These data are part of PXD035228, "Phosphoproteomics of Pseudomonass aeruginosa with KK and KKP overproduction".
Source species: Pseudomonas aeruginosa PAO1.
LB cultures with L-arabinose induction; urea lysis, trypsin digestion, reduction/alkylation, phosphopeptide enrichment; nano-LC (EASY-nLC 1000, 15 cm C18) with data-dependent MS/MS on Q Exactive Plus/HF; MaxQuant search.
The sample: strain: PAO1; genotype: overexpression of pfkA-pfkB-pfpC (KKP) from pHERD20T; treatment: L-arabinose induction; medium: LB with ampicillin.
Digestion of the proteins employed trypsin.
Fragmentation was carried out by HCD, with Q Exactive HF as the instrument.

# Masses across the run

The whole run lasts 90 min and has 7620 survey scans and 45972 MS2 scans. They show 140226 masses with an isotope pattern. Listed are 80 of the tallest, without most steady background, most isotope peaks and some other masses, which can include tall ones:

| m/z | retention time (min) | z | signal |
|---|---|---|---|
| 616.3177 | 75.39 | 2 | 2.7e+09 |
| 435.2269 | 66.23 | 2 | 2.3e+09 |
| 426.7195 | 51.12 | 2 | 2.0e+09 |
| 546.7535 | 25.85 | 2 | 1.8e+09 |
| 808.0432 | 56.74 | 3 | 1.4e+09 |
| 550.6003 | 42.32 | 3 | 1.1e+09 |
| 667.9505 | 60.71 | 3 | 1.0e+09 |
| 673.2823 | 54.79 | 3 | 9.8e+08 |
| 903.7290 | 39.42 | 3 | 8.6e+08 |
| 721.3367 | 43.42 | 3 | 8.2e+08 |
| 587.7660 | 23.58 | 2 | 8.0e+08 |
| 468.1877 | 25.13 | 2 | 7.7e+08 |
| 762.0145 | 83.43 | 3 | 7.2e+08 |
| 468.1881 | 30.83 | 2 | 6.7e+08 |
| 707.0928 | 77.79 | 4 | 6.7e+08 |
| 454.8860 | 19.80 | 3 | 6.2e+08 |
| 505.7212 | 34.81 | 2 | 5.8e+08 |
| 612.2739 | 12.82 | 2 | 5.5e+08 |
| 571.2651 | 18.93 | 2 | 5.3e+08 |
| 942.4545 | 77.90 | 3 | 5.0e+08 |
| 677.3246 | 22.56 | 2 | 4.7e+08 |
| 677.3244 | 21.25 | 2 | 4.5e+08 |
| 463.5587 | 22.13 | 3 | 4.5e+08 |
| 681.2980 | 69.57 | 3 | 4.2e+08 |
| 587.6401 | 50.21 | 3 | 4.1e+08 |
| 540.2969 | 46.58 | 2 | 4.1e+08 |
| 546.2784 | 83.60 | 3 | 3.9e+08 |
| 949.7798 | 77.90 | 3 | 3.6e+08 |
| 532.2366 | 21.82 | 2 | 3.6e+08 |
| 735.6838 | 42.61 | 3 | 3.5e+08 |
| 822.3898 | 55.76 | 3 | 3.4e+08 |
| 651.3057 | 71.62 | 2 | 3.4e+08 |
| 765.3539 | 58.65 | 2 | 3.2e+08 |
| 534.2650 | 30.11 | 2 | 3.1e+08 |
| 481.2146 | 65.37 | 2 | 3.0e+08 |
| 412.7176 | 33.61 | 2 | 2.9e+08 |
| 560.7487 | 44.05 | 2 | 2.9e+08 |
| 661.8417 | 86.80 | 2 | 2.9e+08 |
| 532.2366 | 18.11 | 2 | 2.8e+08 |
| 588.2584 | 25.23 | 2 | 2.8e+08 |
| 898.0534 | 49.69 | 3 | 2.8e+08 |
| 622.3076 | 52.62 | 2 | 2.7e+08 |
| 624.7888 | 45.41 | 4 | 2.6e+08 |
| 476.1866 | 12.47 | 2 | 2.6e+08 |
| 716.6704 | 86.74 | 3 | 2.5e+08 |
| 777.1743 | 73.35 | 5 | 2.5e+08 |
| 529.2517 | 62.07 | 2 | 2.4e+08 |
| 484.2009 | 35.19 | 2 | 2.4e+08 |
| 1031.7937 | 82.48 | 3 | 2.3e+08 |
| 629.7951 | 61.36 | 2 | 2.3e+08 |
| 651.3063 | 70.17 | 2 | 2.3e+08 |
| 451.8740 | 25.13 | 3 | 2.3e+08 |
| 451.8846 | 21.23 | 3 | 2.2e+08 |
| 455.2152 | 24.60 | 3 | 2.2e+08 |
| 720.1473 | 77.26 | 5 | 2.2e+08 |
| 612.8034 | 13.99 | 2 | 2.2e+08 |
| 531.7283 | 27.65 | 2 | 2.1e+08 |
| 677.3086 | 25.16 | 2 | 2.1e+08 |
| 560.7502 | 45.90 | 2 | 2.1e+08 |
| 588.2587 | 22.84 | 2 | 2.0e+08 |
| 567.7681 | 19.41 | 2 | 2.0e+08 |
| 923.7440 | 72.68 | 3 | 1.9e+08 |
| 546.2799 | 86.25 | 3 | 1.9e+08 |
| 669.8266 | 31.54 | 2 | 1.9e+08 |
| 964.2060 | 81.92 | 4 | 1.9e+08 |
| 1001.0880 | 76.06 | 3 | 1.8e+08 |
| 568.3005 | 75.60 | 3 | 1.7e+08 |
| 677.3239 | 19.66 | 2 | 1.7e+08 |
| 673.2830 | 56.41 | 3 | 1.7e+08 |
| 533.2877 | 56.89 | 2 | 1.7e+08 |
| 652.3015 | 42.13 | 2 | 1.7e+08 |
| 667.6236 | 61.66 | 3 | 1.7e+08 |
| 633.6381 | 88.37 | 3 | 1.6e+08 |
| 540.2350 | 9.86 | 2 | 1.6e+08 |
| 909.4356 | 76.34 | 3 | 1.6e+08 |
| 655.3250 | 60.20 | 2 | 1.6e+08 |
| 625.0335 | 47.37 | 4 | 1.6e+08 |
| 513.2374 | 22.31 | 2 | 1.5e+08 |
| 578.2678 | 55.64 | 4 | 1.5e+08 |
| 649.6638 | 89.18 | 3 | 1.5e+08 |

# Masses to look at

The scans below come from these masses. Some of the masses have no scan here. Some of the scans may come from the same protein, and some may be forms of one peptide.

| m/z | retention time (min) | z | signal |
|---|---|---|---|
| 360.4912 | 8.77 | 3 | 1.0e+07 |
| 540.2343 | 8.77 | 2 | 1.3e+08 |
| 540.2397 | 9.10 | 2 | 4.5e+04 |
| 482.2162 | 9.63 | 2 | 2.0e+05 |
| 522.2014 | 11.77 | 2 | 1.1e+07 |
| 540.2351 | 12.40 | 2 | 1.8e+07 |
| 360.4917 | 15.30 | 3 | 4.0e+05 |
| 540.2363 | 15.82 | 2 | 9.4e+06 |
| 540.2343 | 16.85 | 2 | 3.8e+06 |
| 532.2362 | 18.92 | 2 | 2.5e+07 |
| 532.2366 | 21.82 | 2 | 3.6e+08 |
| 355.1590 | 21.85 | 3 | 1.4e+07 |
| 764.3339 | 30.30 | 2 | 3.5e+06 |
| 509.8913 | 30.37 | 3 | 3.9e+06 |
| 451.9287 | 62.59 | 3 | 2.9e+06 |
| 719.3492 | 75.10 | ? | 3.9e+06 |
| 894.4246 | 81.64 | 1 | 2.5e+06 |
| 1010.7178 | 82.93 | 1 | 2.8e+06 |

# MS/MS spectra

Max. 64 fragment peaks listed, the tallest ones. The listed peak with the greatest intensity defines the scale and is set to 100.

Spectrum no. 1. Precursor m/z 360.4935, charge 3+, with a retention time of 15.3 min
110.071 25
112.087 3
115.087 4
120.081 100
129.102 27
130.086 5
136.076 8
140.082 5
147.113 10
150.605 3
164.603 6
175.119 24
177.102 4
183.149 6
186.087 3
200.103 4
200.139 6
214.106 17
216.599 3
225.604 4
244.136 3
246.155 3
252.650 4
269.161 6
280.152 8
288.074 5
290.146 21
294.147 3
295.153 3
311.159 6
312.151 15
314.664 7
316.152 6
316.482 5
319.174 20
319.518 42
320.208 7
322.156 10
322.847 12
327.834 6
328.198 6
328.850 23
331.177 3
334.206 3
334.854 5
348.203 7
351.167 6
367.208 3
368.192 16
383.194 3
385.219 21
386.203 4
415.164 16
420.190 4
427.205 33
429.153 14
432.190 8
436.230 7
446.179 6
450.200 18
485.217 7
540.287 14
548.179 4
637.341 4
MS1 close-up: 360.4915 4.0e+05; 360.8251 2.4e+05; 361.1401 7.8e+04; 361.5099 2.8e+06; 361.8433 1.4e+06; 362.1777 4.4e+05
Peptide candidates:
1. KAQGFS[Phospho]SM[Oxidation]K, probability 0.55
2. KAQGFSS[Phospho]M[Oxidation]K, probability 0.40
Labelled peaks for the leading candidate: 120.081 -> immonium F, 129.102 -> y(1)-H2O, 130.086 -> y(1)-NH3, 147.113 -> y(1), 164.603 -> b(3)++, 200.139 -> b(2), 225.604 -> y(4)-H3PO4++, 294.147 -> y(2), 327.834 -> parent-H3PO4+++, 328.198 -> b(3), 367.208 -> b(4)-H2O, 368.192 -> b(4)-NH3, 385.219 -> b(4), 450.200 -> y(4)-H3PO4, 548.179 -> y(4)

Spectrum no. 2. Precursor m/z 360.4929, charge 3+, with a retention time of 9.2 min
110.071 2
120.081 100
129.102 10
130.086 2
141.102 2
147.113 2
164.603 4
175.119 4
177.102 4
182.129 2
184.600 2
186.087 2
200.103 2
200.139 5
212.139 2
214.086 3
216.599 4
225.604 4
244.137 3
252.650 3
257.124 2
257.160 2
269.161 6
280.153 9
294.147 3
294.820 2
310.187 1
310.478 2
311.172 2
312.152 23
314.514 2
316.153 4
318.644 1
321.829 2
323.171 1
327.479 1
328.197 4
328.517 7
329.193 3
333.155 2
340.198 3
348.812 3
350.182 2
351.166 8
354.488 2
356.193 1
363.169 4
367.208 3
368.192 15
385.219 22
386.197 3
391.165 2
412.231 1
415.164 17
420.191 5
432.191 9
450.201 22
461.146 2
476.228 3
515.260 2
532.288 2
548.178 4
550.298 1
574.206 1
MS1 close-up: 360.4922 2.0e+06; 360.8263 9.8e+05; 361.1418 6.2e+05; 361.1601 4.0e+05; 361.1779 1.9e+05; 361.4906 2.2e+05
Peptide candidates:
1. KAQGFSS[Phospho]M[Oxidation]K, probability 0.90
2. KAQGFS[Phospho]SM[Oxidation]K, probability 0.10
Labelled peaks for the leading candidate: 120.081 -> immonium F, 129.102 -> y(1)-H2O, 130.086 -> y(1)-NH3, 147.113 -> y(1), 164.603 -> b(3)++, 182.129 -> b(2)-H2O, 184.600 -> b(4)-NH3++, 186.087 -> internal QG, 200.103 -> internal AQ, 200.139 -> b(2), 225.604 -> y(4)-H3PO4++, 257.124 -> internal AQG, 294.147 -> y(2), 310.187 -> b(3)-H2O, 311.172 -> b(3)-NH3, 328.197 -> b(3), 333.155 -> internal QGF, 354.488 -> parent-H2O+++, 363.169 -> y(3)-H3PO4, 367.208 -> b(4)-H2O, 368.192 -> b(4)-NH3, 385.219 -> b(4), 420.191 -> internal QGFS, 450.201 -> y(4)-H3PO4, 461.146 -> y(3), 515.260 -> b(5)-NH3, 532.288 -> b(5), 548.178 -> y(4)

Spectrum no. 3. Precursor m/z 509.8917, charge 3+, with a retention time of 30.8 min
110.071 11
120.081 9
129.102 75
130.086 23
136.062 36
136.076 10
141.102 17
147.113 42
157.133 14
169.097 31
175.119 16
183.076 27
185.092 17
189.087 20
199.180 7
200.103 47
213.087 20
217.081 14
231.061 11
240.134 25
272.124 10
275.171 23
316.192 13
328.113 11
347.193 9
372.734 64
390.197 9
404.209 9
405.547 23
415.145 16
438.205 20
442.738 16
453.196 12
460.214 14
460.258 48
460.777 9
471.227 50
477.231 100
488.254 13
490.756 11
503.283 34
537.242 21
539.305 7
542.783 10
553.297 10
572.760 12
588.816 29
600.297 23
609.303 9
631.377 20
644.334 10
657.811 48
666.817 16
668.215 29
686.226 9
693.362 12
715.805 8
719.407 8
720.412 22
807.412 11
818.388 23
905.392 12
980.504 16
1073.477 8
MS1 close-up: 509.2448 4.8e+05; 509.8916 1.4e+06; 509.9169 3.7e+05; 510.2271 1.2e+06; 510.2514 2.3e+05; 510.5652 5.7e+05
Peptide candidates:
1. PDDSS[Phospho]SDIKLDGAK, probability 0.55
2. PDDSSS[Phospho]DIKLDGAK, probability 0.35
3. PDDS[Phospho]SSDIKLDGAK, probability 0.10
Labelled peaks for the leading candidate: 129.102 -> y(1)-H2O, 130.086 -> y(1)-NH3, 147.113 -> y(1), 185.092 -> a(2), 213.087 -> b(2), 275.171 -> y(3), 316.192 -> y(6)++, 328.113 -> b(3), 372.734 -> y(7)++, 390.197 -> y(4), 415.145 -> b(4), 477.231 -> parent-H3PO4+++, 503.283 -> y(5), 609.303 -> y(12)-H3PO4++, 631.377 -> y(6), 666.817 -> y(13)-H3PO4++, 686.226 -> b(7)-H3PO4, 715.805 -> y(13)++

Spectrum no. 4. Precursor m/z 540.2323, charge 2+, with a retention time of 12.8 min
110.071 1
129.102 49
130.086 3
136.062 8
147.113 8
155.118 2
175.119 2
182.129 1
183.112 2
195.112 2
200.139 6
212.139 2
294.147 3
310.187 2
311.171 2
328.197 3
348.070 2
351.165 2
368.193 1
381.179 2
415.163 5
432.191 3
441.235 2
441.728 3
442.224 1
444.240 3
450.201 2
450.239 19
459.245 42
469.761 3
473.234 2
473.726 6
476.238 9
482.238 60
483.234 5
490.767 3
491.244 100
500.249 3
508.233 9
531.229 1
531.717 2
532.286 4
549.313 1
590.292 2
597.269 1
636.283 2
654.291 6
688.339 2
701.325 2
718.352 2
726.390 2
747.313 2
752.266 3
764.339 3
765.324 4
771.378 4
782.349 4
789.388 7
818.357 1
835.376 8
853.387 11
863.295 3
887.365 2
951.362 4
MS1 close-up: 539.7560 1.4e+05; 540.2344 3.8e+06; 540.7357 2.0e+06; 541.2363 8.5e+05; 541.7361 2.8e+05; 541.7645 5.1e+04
The same neutral mass as scan 2, in a different charge state, but 4 min later. A modification may sit on another residue here, which would move the fragments between the two sites. The peaks in common include scan 2's b(2), b(3), b(5), y(1) and y(2).
Peptide candidates:
1. KAQGFS[Phospho]SM[Oxidation]K, probability 0.95
2. KAQGFSS[Phospho]M[Oxidation]K, probability 0.05
Labelled peaks for the leading candidate: 129.102 -> y(1)-H2O, 130.086 -> y(1)-NH3, 147.113 -> y(1), 182.129 -> b(2)-H2O, 183.112 -> b(2)-NH3, 200.139 -> b(2), 294.147 -> y(2), 310.187 -> b(3)-H2O, 311.171 -> b(3)-NH3, 328.197 -> b(3), 368.193 -> b(4)-NH3, 381.179 -> y(3), 450.201 -> y(4)-H3PO4, 491.244 -> parent-H3PO4++, 508.233 -> parent-CH4SO++, 531.229 -> parent-H2O++, 531.717 -> parent-NH3++, 532.286 -> b(5), 597.269 -> y(5)-H3PO4, 654.291 -> y(6)-H3PO4, 688.339 -> b(7)-H3PO4, 752.266 -> y(6), 782.349 -> y(7)-H3PO4, 835.376 -> b(8)-H3PO4, 853.387 -> y(8)-H3PO4, 863.295 -> y(7)-NH3, 887.365 -> y(8)-CH4SO, 951.362 -> y(8)

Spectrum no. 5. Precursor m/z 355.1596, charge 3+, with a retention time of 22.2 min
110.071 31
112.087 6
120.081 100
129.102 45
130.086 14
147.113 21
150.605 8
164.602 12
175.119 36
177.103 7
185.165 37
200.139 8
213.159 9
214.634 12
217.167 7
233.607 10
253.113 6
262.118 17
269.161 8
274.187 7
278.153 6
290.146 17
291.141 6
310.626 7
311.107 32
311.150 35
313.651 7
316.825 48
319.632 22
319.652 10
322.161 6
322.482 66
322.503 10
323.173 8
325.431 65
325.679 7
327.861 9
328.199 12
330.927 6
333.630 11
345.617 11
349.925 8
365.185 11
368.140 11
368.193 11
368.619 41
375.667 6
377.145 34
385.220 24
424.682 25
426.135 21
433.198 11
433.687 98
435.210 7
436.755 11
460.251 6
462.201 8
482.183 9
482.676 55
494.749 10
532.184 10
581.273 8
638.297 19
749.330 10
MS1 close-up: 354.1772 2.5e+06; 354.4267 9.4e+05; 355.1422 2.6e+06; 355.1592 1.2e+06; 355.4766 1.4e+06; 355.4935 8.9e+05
Against scan 4, the neutral mass is about 15.99 Da lighter. Recurring here: that scan's b(2), b(3) and y(1). Shifted by that mass: that scan's y(2) to 278.153, y(3) to 365.185.
Peptide candidates:
1. KAQGFS[Phospho]SMK, probability 0.90
2. KAQGFSS[Phospho]MK, probability 0.05
Labelled peaks for the leading candidate: 120.081 -> immonium F, 129.102 -> y(1)-H2O, 130.086 -> y(1)-NH3, 147.113 -> y(1), 164.602 -> b(3)++, 200.139 -> b(2), 278.153 -> y(2), 291.141 -> y(5)-H3PO4++, 319.652 -> y(6)-H3PO4++, 322.503 -> parent-H3PO4+++, 328.199 -> b(3), 365.185 -> y(3), 368.193 -> b(4)-NH3, 385.220 -> b(4), 532.184 -> y(4), 581.273 -> y(5)-H3PO4, 638.297 -> y(6)-H3PO4

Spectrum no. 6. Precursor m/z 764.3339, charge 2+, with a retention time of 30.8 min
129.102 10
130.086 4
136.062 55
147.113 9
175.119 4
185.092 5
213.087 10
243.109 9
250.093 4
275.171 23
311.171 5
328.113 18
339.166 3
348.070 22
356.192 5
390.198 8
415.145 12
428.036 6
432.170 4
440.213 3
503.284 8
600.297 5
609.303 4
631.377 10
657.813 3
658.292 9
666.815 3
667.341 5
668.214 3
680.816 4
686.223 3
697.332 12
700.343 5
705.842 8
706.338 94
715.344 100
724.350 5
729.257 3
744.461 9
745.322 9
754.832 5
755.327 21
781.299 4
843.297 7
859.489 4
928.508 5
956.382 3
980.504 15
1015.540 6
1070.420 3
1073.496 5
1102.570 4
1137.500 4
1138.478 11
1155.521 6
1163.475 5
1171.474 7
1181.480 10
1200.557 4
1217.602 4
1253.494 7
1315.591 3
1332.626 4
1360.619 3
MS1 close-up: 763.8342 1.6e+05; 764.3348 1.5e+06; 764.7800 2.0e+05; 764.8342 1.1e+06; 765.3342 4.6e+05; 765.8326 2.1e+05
Peptide candidates:
1. PDDSSS[Phospho]DIKLDGAK, probability 0.85
2. PDDSS[Phospho]SDIKLDGAK, probability 0.15
Labelled peaks for the leading candidate: 129.102 -> y(1)-H2O, 130.086 -> y(1)-NH3, 147.113 -> y(1), 185.092 -> a(2), 213.087 -> b(2), 275.171 -> y(3), 328.113 -> b(3), 390.198 -> y(4), 415.145 -> b(4), 503.284 -> y(5), 609.303 -> y(12)-H3PO4++, 631.377 -> y(6), 658.292 -> y(12)++, 666.815 -> y(13)-H3PO4++, 686.223 -> b(7)-H3PO4, 715.344 -> parent-H3PO4++, 744.461 -> y(7), 755.327 -> parent-H2O++, 859.489 -> y(8), 928.508 -> y(9)-H3PO4, 1015.540 -> y(10)-H3PO4, 1102.570 -> y(11)-H3PO4, 1138.478 -> b(10), 1155.521 -> b(11)-H3PO4, 1200.557 -> y(11), 1217.602 -> y(12)-H3PO4, 1253.494 -> b(11), 1315.591 -> y(12), 1332.626 -> y(13)-H3PO4

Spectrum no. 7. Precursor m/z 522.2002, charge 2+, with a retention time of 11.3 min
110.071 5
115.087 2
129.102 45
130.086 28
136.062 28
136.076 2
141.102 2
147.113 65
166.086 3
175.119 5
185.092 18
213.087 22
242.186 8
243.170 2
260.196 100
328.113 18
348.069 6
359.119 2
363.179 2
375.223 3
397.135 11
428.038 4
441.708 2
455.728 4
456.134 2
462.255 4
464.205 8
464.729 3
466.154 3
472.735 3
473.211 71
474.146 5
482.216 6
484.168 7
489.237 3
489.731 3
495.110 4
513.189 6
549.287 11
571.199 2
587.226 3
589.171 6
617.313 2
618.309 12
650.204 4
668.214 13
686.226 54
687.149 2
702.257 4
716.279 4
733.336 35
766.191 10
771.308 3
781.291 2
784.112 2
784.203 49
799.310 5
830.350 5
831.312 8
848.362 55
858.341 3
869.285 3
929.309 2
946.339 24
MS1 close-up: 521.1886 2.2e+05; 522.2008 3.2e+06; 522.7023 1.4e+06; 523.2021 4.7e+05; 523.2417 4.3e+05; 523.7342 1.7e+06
Against scan 6, the neutral mass is about 484.27 Da lighter. Shared peaks include scan 6's b(2), b(3) and y(1). Shifted by that mass: scan 6's y(7) to 260.196 (y(2) here), y(8) to 375.223 (y(3) here), y(11) to 716.279 (y(6) here), y(12) to 831.312 (y(7) here).
Peptide candidates:
1. PDDS[Phospho]SSDIK, probability 0.99
Labelled peaks: 129.102 -> y(1)-H2O, 130.086 -> y(1)-NH3, 147.113 -> y(1), 185.092 -> a(2), 213.087 -> b(2), 242.186 -> y(2)-H2O, 243.170 -> y(2)-NH3, 260.196 -> y(2), 328.113 -> b(3), 375.223 -> y(3), 397.135 -> b(4)-H3PO4, 462.255 -> y(4), 473.211 -> parent-H3PO4++, 484.168 -> b(5)-H3PO4, 495.110 -> b(4), 513.189 -> parent-H2O++, 549.287 -> y(5), 571.199 -> b(6)-H3PO4, 618.309 -> y(6)-H3PO4, 686.226 -> b(7)-H3PO4, 716.279 -> y(6), 733.336 -> y(7)-H3PO4, 766.191 -> b(7)-H2O, 784.203 -> b(7), 799.310 -> b(8)-H3PO4, 831.312 -> y(7), 848.362 -> y(8)-H3PO4, 929.309 -> y(8)-NH3, 946.339 -> y(8)

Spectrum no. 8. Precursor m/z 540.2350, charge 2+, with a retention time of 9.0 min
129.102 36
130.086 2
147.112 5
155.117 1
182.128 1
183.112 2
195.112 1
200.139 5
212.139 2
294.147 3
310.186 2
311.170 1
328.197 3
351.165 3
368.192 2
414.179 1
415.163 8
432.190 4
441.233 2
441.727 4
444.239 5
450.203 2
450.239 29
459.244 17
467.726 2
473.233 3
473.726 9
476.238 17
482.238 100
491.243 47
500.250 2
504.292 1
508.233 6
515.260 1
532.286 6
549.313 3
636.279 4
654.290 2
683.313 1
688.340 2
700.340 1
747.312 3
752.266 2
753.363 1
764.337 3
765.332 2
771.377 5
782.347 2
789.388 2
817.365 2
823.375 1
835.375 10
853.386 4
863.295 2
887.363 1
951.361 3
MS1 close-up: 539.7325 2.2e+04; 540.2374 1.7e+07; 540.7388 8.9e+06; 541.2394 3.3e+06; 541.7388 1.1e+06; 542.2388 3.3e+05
The same neutral mass as scan 2, in a different charge state and at about the same time. A modification may sit on another residue here, which would move the fragments between the two sites. Shared peaks include scan 2's b(2), b(3), b(5), y(1) and y(2).
Peptide candidates:
1. KAQGFS[Phospho]SM[Oxidation]K, probability 0.60
2. KAQGFSS[Phospho]M[Oxidation]K, probability 0.40
Labelled peaks for the leading candidate: 129.102 -> y(1)-H2O, 130.086 -> y(1)-NH3, 147.112 -> y(1), 182.128 -> b(2)-H2O, 183.112 -> b(2)-NH3, 200.139 -> b(2), 294.147 -> y(2), 310.186 -> b(3)-H2O, 311.170 -> b(3)-NH3, 328.197 -> b(3), 368.192 -> b(4)-NH3, 450.203 -> y(4)-H3PO4, 491.243 -> parent-H3PO4++, 504.292 -> a(5), 508.233 -> parent-CH4SO++, 515.260 -> b(5)-NH3, 532.286 -> b(5), 654.290 -> y(6)-H3PO4, 688.340 -> b(7)-H3PO4, 752.266 -> y(6), 782.347 -> y(7)-H3PO4, 835.375 -> b(8)-H3PO4, 853.386 -> y(8)-H3PO4, 863.295 -> y(7)-NH3, 887.363 -> y(8)-CH4SO, 951.361 -> y(8)

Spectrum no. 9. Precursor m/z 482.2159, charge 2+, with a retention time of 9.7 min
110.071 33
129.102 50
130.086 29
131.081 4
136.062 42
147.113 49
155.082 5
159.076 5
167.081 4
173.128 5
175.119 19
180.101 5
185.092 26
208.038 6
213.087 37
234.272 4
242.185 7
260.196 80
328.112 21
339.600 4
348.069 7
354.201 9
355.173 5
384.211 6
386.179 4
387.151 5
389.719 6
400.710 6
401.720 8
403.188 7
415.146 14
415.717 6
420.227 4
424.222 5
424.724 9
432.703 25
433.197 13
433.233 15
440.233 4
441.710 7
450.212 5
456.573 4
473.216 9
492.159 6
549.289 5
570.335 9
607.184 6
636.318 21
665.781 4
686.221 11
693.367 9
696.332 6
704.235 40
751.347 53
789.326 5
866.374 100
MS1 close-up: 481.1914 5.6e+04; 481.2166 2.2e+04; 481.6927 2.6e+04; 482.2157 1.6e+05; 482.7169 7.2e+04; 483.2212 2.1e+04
Against scan 7, this peptide measures about 79.97 Da lighter. The peaks in common include scan 7's b(2), b(3), y(1), y(2) and y(5). Moved by the same mass: that scan's b(4) to 415.146, b(7) to 704.235, y(6) to 636.318, y(7) to 751.347, y(8) to 866.374.
Peptide candidates:
1. PDDSSSDIK, probability 0.99
Labelled peaks: 129.102 -> y(1)-H2O, 130.086 -> y(1)-NH3, 147.113 -> y(1), 185.092 -> a(2), 213.087 -> b(2), 242.185 -> y(2)-H2O, 260.196 -> y(2), 328.112 -> b(3), 387.151 -> a(4), 415.146 -> b(4), 473.216 -> parent-H2O++, 549.289 -> y(5), 636.318 -> y(6), 686.221 -> b(7)-H2O, 704.235 -> b(7), 751.347 -> y(7), 866.374 -> y(8)

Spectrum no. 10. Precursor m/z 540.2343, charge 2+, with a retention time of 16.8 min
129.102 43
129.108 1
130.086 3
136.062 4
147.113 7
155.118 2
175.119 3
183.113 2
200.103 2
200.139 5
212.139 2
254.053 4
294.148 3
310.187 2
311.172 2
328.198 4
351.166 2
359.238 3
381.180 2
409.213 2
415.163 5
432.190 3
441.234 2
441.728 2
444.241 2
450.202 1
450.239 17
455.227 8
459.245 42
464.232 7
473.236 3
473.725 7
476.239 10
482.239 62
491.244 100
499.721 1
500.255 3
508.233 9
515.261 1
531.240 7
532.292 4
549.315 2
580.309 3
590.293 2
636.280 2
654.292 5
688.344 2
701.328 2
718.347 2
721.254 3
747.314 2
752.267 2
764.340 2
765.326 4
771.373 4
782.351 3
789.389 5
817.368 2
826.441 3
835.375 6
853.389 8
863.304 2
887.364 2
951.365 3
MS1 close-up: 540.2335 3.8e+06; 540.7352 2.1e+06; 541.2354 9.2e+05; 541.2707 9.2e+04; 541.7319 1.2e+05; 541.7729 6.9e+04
The same neutral mass as scan 2, in a different charge state, but 8 min later. A modification may sit on another residue here, which would move the fragments between the two sites. Recurring here: scan 2's b(2), b(3), b(5), y(1) and y(2).
Peptide candidates:
1. KAQGFS[Phospho]SM[Oxidation]K, probability 0.95
Labelled peaks: 129.102 -> y(1)-H2O, 130.086 -> y(1)-NH3, 147.113 -> y(1), 183.113 -> b(2)-NH3, 200.139 -> b(2), 294.148 -> y(2), 310.187 -> b(3)-H2O, 311.172 -> b(3)-NH3, 328.198 -> b(3), 381.180 -> y(3), 450.202 -> y(4)-H3PO4, 491.244 -> parent-H3PO4++, 508.233 -> parent-CH4SO++, 515.261 -> b(5)-NH3, 532.292 -> b(5), 654.292 -> y(6)-H3PO4, 688.344 -> b(7)-H3PO4, 752.267 -> y(6), 782.351 -> y(7)-H3PO4, 835.375 -> b(8)-H3PO4, 853.389 -> y(8)-H3PO4, 863.304 -> y(7)-NH3, 887.364 -> y(8)-CH4SO, 951.365 -> y(8)

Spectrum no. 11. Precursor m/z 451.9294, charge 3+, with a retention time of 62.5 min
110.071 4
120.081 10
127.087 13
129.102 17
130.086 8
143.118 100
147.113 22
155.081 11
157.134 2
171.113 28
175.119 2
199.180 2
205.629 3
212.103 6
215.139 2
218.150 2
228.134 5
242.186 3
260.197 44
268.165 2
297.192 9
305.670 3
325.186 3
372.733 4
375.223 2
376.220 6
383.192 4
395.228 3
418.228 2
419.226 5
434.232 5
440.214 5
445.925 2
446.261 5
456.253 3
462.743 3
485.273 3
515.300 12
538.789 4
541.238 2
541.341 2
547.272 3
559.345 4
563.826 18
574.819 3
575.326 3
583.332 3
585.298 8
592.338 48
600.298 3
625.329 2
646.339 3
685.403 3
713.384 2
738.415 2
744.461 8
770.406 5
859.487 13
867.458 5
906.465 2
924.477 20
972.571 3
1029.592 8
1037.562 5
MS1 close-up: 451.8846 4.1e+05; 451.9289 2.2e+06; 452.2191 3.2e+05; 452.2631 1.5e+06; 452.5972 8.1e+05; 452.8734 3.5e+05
Peptide candidates:
1. GLGPGLDGKLADIK, probability 0.99
Labelled peaks: 127.087 -> internal GP-CO, 129.102 -> y(1)-H2O, 130.086 -> y(1)-NH3, 143.118 -> a(2), 147.113 -> y(1), 155.081 -> internal GP, 171.113 -> b(2), 212.103 -> internal GPG, 228.134 -> b(3), 242.186 -> y(2)-H2O, 260.197 -> y(2), 268.165 -> internal LGP, 297.192 -> a(4), 325.186 -> b(4), 372.733 -> y(7)++, 375.223 -> y(3), 376.220 -> y(11)+++, 383.192 -> internal PGLD, 395.228 -> y(12)+++, 440.214 -> internal PGLDG, 445.925 -> parent-H2O+++, 446.261 -> y(4), 515.300 -> y(10)++, 538.789 -> b(12)-H2O++, 559.345 -> y(5), 563.826 -> y(11)++, 583.332 -> y(12)-H2O++, 592.338 -> y(12)++, 744.461 -> y(7), 859.487 -> y(8), 972.571 -> y(9), 1029.592 -> y(10)

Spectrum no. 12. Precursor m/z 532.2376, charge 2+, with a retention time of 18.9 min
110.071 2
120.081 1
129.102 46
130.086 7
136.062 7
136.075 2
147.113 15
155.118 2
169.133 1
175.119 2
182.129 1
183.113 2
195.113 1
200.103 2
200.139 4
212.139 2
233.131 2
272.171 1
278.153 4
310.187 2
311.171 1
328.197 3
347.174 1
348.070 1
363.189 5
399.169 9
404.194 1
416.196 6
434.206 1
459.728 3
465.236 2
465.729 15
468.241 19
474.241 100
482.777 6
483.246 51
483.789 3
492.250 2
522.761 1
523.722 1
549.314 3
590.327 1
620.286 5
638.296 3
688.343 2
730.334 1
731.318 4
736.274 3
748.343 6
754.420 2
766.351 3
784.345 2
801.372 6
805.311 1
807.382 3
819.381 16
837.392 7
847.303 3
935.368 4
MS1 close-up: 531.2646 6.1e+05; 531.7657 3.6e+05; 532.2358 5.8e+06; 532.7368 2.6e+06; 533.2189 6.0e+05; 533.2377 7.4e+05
Same neutral mass as scan 5, at another charge, but 3 min earlier. A modification may sit on another residue here, which would move the fragments between the two sites. Shared peaks include scan 5's b(2), b(3), y(1) and y(2).
Peptide candidates:
1. KAQGFSS[Phospho]MK, probability 0.60
2. KAQGFS[Phospho]SMK, probability 0.35
Labelled peaks for the leading candidate: 120.081 -> immonium F, 129.102 -> y(1)-H2O, 130.086 -> y(1)-NH3, 147.113 -> y(1), 182.129 -> b(2)-H2O, 183.113 -> b(2)-NH3, 200.139 -> b(2), 278.153 -> y(2), 310.187 -> b(3)-H2O, 311.171 -> b(3)-NH3, 328.197 -> b(3), 347.174 -> y(3)-H3PO4, 404.194 -> internal AQGF, 434.206 -> y(4)-H3PO4, 483.246 -> parent-H3PO4++, 523.722 -> parent-NH3++, 638.296 -> y(6)-H3PO4, 688.343 -> b(7)-H3PO4, 736.274 -> y(6), 766.351 -> y(7)-H3PO4, 819.381 -> b(8)-H3PO4, 837.392 -> y(8)-H3PO4, 847.303 -> y(7)-NH3, 935.368 -> y(8)

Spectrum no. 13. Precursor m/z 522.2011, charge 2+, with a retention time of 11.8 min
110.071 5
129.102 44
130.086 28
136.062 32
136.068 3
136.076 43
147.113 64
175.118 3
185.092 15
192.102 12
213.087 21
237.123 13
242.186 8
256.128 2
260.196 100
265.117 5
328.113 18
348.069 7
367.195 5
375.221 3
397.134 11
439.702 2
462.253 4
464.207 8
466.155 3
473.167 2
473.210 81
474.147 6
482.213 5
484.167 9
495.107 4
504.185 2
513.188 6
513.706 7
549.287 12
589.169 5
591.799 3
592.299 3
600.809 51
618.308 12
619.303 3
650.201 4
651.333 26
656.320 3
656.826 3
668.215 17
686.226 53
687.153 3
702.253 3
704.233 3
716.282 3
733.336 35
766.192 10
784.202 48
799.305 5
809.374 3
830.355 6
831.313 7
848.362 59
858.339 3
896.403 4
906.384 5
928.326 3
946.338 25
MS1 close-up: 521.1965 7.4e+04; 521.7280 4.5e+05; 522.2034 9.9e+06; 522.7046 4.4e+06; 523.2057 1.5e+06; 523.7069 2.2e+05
Same precursor as scan 7. The peaks in common include scan 7's y(1), y(2), y(3), y(4), y(5), y(6), y(7) and y(8).
Peptide candidates:
1. PDDS[Phospho]SSDIK, probability 0.99
Labelled peaks: 129.102 -> y(1)-H2O, 130.086 -> y(1)-NH3, 147.113 -> y(1), 185.092 -> a(2), 213.087 -> b(2), 242.186 -> y(2)-H2O, 260.196 -> y(2), 328.113 -> b(3), 375.221 -> y(3), 397.134 -> b(4)-H3PO4, 462.253 -> y(4), 473.210 -> parent-H3PO4++, 484.167 -> b(5)-H3PO4, 495.107 -> b(4), 513.188 -> parent-H2O++, 549.287 -> y(5), 618.308 -> y(6)-H3PO4, 686.226 -> b(7)-H3PO4, 716.282 -> y(6), 733.336 -> y(7)-H3PO4, 766.192 -> b(7)-H2O, 784.202 -> b(7), 799.305 -> b(8)-H3PO4, 831.313 -> y(7), 848.362 -> y(8)-H3PO4, 928.326 -> y(8)-H2O, 946.338 -> y(8)

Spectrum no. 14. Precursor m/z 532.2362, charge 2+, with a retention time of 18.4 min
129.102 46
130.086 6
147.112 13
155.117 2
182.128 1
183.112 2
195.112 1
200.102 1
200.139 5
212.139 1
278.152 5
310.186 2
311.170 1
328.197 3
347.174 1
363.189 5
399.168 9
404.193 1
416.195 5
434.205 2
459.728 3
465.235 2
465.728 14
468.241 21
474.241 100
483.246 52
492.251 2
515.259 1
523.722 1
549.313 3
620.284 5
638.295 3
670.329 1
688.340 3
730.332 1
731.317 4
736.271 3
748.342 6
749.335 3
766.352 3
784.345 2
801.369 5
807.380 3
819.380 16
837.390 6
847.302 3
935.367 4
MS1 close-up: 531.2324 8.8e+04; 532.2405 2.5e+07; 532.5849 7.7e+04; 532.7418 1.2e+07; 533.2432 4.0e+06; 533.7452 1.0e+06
Same neutral mass as scan 5, at another charge, but 4 min earlier. A modification may sit on another residue here, which would move the fragments between the two sites. Shared peaks include that scan's b(2), b(3), y(1) and y(2).
Peptide candidates:
1. KAQGFSS[Phospho]MK, probability 0.60
2. KAQGFS[Phospho]SMK, probability 0.40
Labelled peaks for the leading candidate: 129.102 -> y(1)-H2O, 130.086 -> y(1)-NH3, 147.112 -> y(1), 182.128 -> b(2)-H2O, 183.112 -> b(2)-NH3, 200.139 -> b(2), 278.152 -> y(2), 310.186 -> b(3)-H2O, 311.170 -> b(3)-NH3, 328.197 -> b(3), 347.174 -> y(3)-H3PO4, 404.193 -> internal AQGF, 434.205 -> y(4)-H3PO4, 483.246 -> parent-H3PO4++, 515.259 -> b(5)-NH3, 523.722 -> parent-NH3++, 638.295 -> y(6)-H3PO4, 688.340 -> b(7)-H3PO4, 736.271 -> y(6), 766.352 -> y(7)-H3PO4, 819.380 -> b(8)-H3PO4, 837.390 -> y(8)-H3PO4, 847.302 -> y(7)-NH3, 935.367 -> y(8)

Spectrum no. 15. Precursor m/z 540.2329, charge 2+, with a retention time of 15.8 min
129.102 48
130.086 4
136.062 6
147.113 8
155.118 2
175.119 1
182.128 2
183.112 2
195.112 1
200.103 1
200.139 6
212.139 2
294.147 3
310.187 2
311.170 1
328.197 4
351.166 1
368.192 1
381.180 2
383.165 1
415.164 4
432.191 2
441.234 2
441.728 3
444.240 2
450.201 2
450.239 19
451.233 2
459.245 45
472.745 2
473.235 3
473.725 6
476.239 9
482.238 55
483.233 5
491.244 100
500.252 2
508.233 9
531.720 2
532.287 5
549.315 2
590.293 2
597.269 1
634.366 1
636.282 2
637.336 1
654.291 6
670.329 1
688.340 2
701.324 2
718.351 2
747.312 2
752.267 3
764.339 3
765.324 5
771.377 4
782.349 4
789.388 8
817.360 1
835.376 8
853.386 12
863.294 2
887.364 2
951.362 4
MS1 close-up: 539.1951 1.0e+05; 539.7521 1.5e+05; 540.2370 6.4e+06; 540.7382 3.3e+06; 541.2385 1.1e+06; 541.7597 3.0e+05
Same precursor as scan 4, but 3 min later. Recurring here: scan 4's b(2), b(3), b(5), y(1), y(2), y(3), y(6) and y(8).
Peptide candidates:
1. KAQGFS[Phospho]SM[Oxidation]K, probability 0.95
2. KAQGFSS[Phospho]M[Oxidation]K, probability 0.05
Labelled peaks for the leading candidate: 129.102 -> y(1)-H2O, 130.086 -> y(1)-NH3, 147.113 -> y(1), 182.128 -> b(2)-H2O, 183.112 -> b(2)-NH3, 200.103 -> internal AQ, 200.139 -> b(2), 294.147 -> y(2), 310.187 -> b(3)-H2O, 311.170 -> b(3)-NH3, 328.197 -> b(3), 368.192 -> b(4)-NH3, 381.180 -> y(3), 450.201 -> y(4)-H3PO4, 491.244 -> parent-H3PO4++, 508.233 -> parent-CH4SO++, 531.720 -> parent-NH3++, 532.287 -> b(5), 597.269 -> y(5)-H3PO4, 654.291 -> y(6)-H3PO4, 688.340 -> b(7)-H3PO4, 752.267 -> y(6), 782.349 -> y(7)-H3PO4, 835.376 -> b(8)-H3PO4, 853.386 -> y(8)-H3PO4, 863.294 -> y(7)-NH3, 887.364 -> y(8)-CH4SO, 951.362 -> y(8)

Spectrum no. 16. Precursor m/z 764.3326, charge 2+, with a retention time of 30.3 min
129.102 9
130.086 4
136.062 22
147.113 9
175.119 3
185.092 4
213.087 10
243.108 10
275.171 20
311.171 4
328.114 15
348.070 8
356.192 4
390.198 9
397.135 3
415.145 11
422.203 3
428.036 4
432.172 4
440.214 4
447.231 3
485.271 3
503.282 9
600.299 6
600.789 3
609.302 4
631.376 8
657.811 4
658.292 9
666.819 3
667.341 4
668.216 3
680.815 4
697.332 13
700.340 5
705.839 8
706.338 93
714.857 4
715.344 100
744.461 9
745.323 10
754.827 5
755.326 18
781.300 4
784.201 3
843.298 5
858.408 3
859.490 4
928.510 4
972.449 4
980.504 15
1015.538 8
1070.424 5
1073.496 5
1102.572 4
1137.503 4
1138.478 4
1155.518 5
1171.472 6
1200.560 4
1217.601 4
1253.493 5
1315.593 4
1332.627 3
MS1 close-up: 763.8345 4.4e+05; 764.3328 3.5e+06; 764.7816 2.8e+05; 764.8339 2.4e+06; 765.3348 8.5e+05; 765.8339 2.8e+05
Same precursor as scan 6. Recurring here: that scan's y(3), y(4), y(5), y(6), y(7), y(8), y(11) and y(12)++.
Peptide candidates:
1. PDDSSS[Phospho]DIKLDGAK, probability 0.70
2. PDDSS[Phospho]SDIKLDGAK, probability 0.25
Labelled peaks for the leading candidate: 129.102 -> y(1)-H2O, 130.086 -> y(1)-NH3, 147.113 -> y(1), 185.092 -> a(2), 213.087 -> b(2), 275.171 -> y(3), 328.114 -> b(3), 390.198 -> y(4), 397.135 -> b(4)-H2O, 415.145 -> b(4), 485.271 -> y(5)-H2O, 503.282 -> y(5), 609.302 -> y(12)-H3PO4++, 631.376 -> y(6), 658.292 -> y(12)++, 666.819 -> y(13)-H3PO4++, 715.344 -> parent-H3PO4++, 744.461 -> y(7), 755.326 -> parent-H2O++, 784.201 -> b(7), 859.490 -> y(8), 928.510 -> y(9)-H3PO4, 1015.538 -> y(10)-H3PO4, 1102.572 -> y(11)-H3PO4, 1155.518 -> b(11)-H3PO4, 1200.560 -> y(11), 1217.601 -> y(12)-H3PO4, 1253.493 -> b(11), 1332.627 -> y(13)-H3PO4

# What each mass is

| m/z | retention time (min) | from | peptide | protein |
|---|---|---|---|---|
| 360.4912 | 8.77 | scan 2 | KAQGFSS[Phospho]M[Oxidation]K (site uncertain) | oprG |
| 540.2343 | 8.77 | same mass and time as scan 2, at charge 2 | KAQGFSS[Phospho]M[Oxidation]K (site uncertain) | oprG |
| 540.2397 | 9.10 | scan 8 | KAQGFS[Phospho]SM[Oxidation]K (site uncertain) | oprG |
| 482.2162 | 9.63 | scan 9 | PDDSSSDIK | oprG |
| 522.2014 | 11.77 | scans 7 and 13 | PDDS[Phospho]SSDIK | oprG |
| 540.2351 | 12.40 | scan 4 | KAQGFS[Phospho]SM[Oxidation]K (site uncertain) | oprG |
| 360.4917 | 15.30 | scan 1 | KAQGFS[Phospho]SM[Oxidation]K (site uncertain) | oprG |
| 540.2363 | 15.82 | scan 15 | KAQGFS[Phospho]SM[Oxidation]K (site uncertain) | oprG |
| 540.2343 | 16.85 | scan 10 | KAQGFS[Phospho]SM[Oxidation]K | oprG |
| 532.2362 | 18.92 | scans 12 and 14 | KAQGFSS[Phospho]MK (site uncertain) | oprG |
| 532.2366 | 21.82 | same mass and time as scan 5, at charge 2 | KAQGFS[Phospho]SMK (site uncertain) | oprG |
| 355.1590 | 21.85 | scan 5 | KAQGFS[Phospho]SMK (site uncertain) | oprG |
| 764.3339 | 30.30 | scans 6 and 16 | PDDSSS[Phospho]DIKLDGAK (site uncertain) | oprG |
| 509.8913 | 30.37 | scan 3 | PDDSS[Phospho]SDIKLDGAK (site uncertain) | oprG |
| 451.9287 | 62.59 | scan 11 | GLGPGLDGKLADIK | oprG |
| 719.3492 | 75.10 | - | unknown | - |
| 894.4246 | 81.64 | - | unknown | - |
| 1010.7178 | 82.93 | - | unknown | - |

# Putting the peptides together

- Scans 1, 2, 3, 4, 5, 6, 7, 8, 9, 10, 11, 12, 13, 14, 15 and 16: 4 peptides of Outer membrane protein OprG (oprG, Q9HWW1). These scans cover residues 43-56, 100-113 and 156-164 of its 232 residues.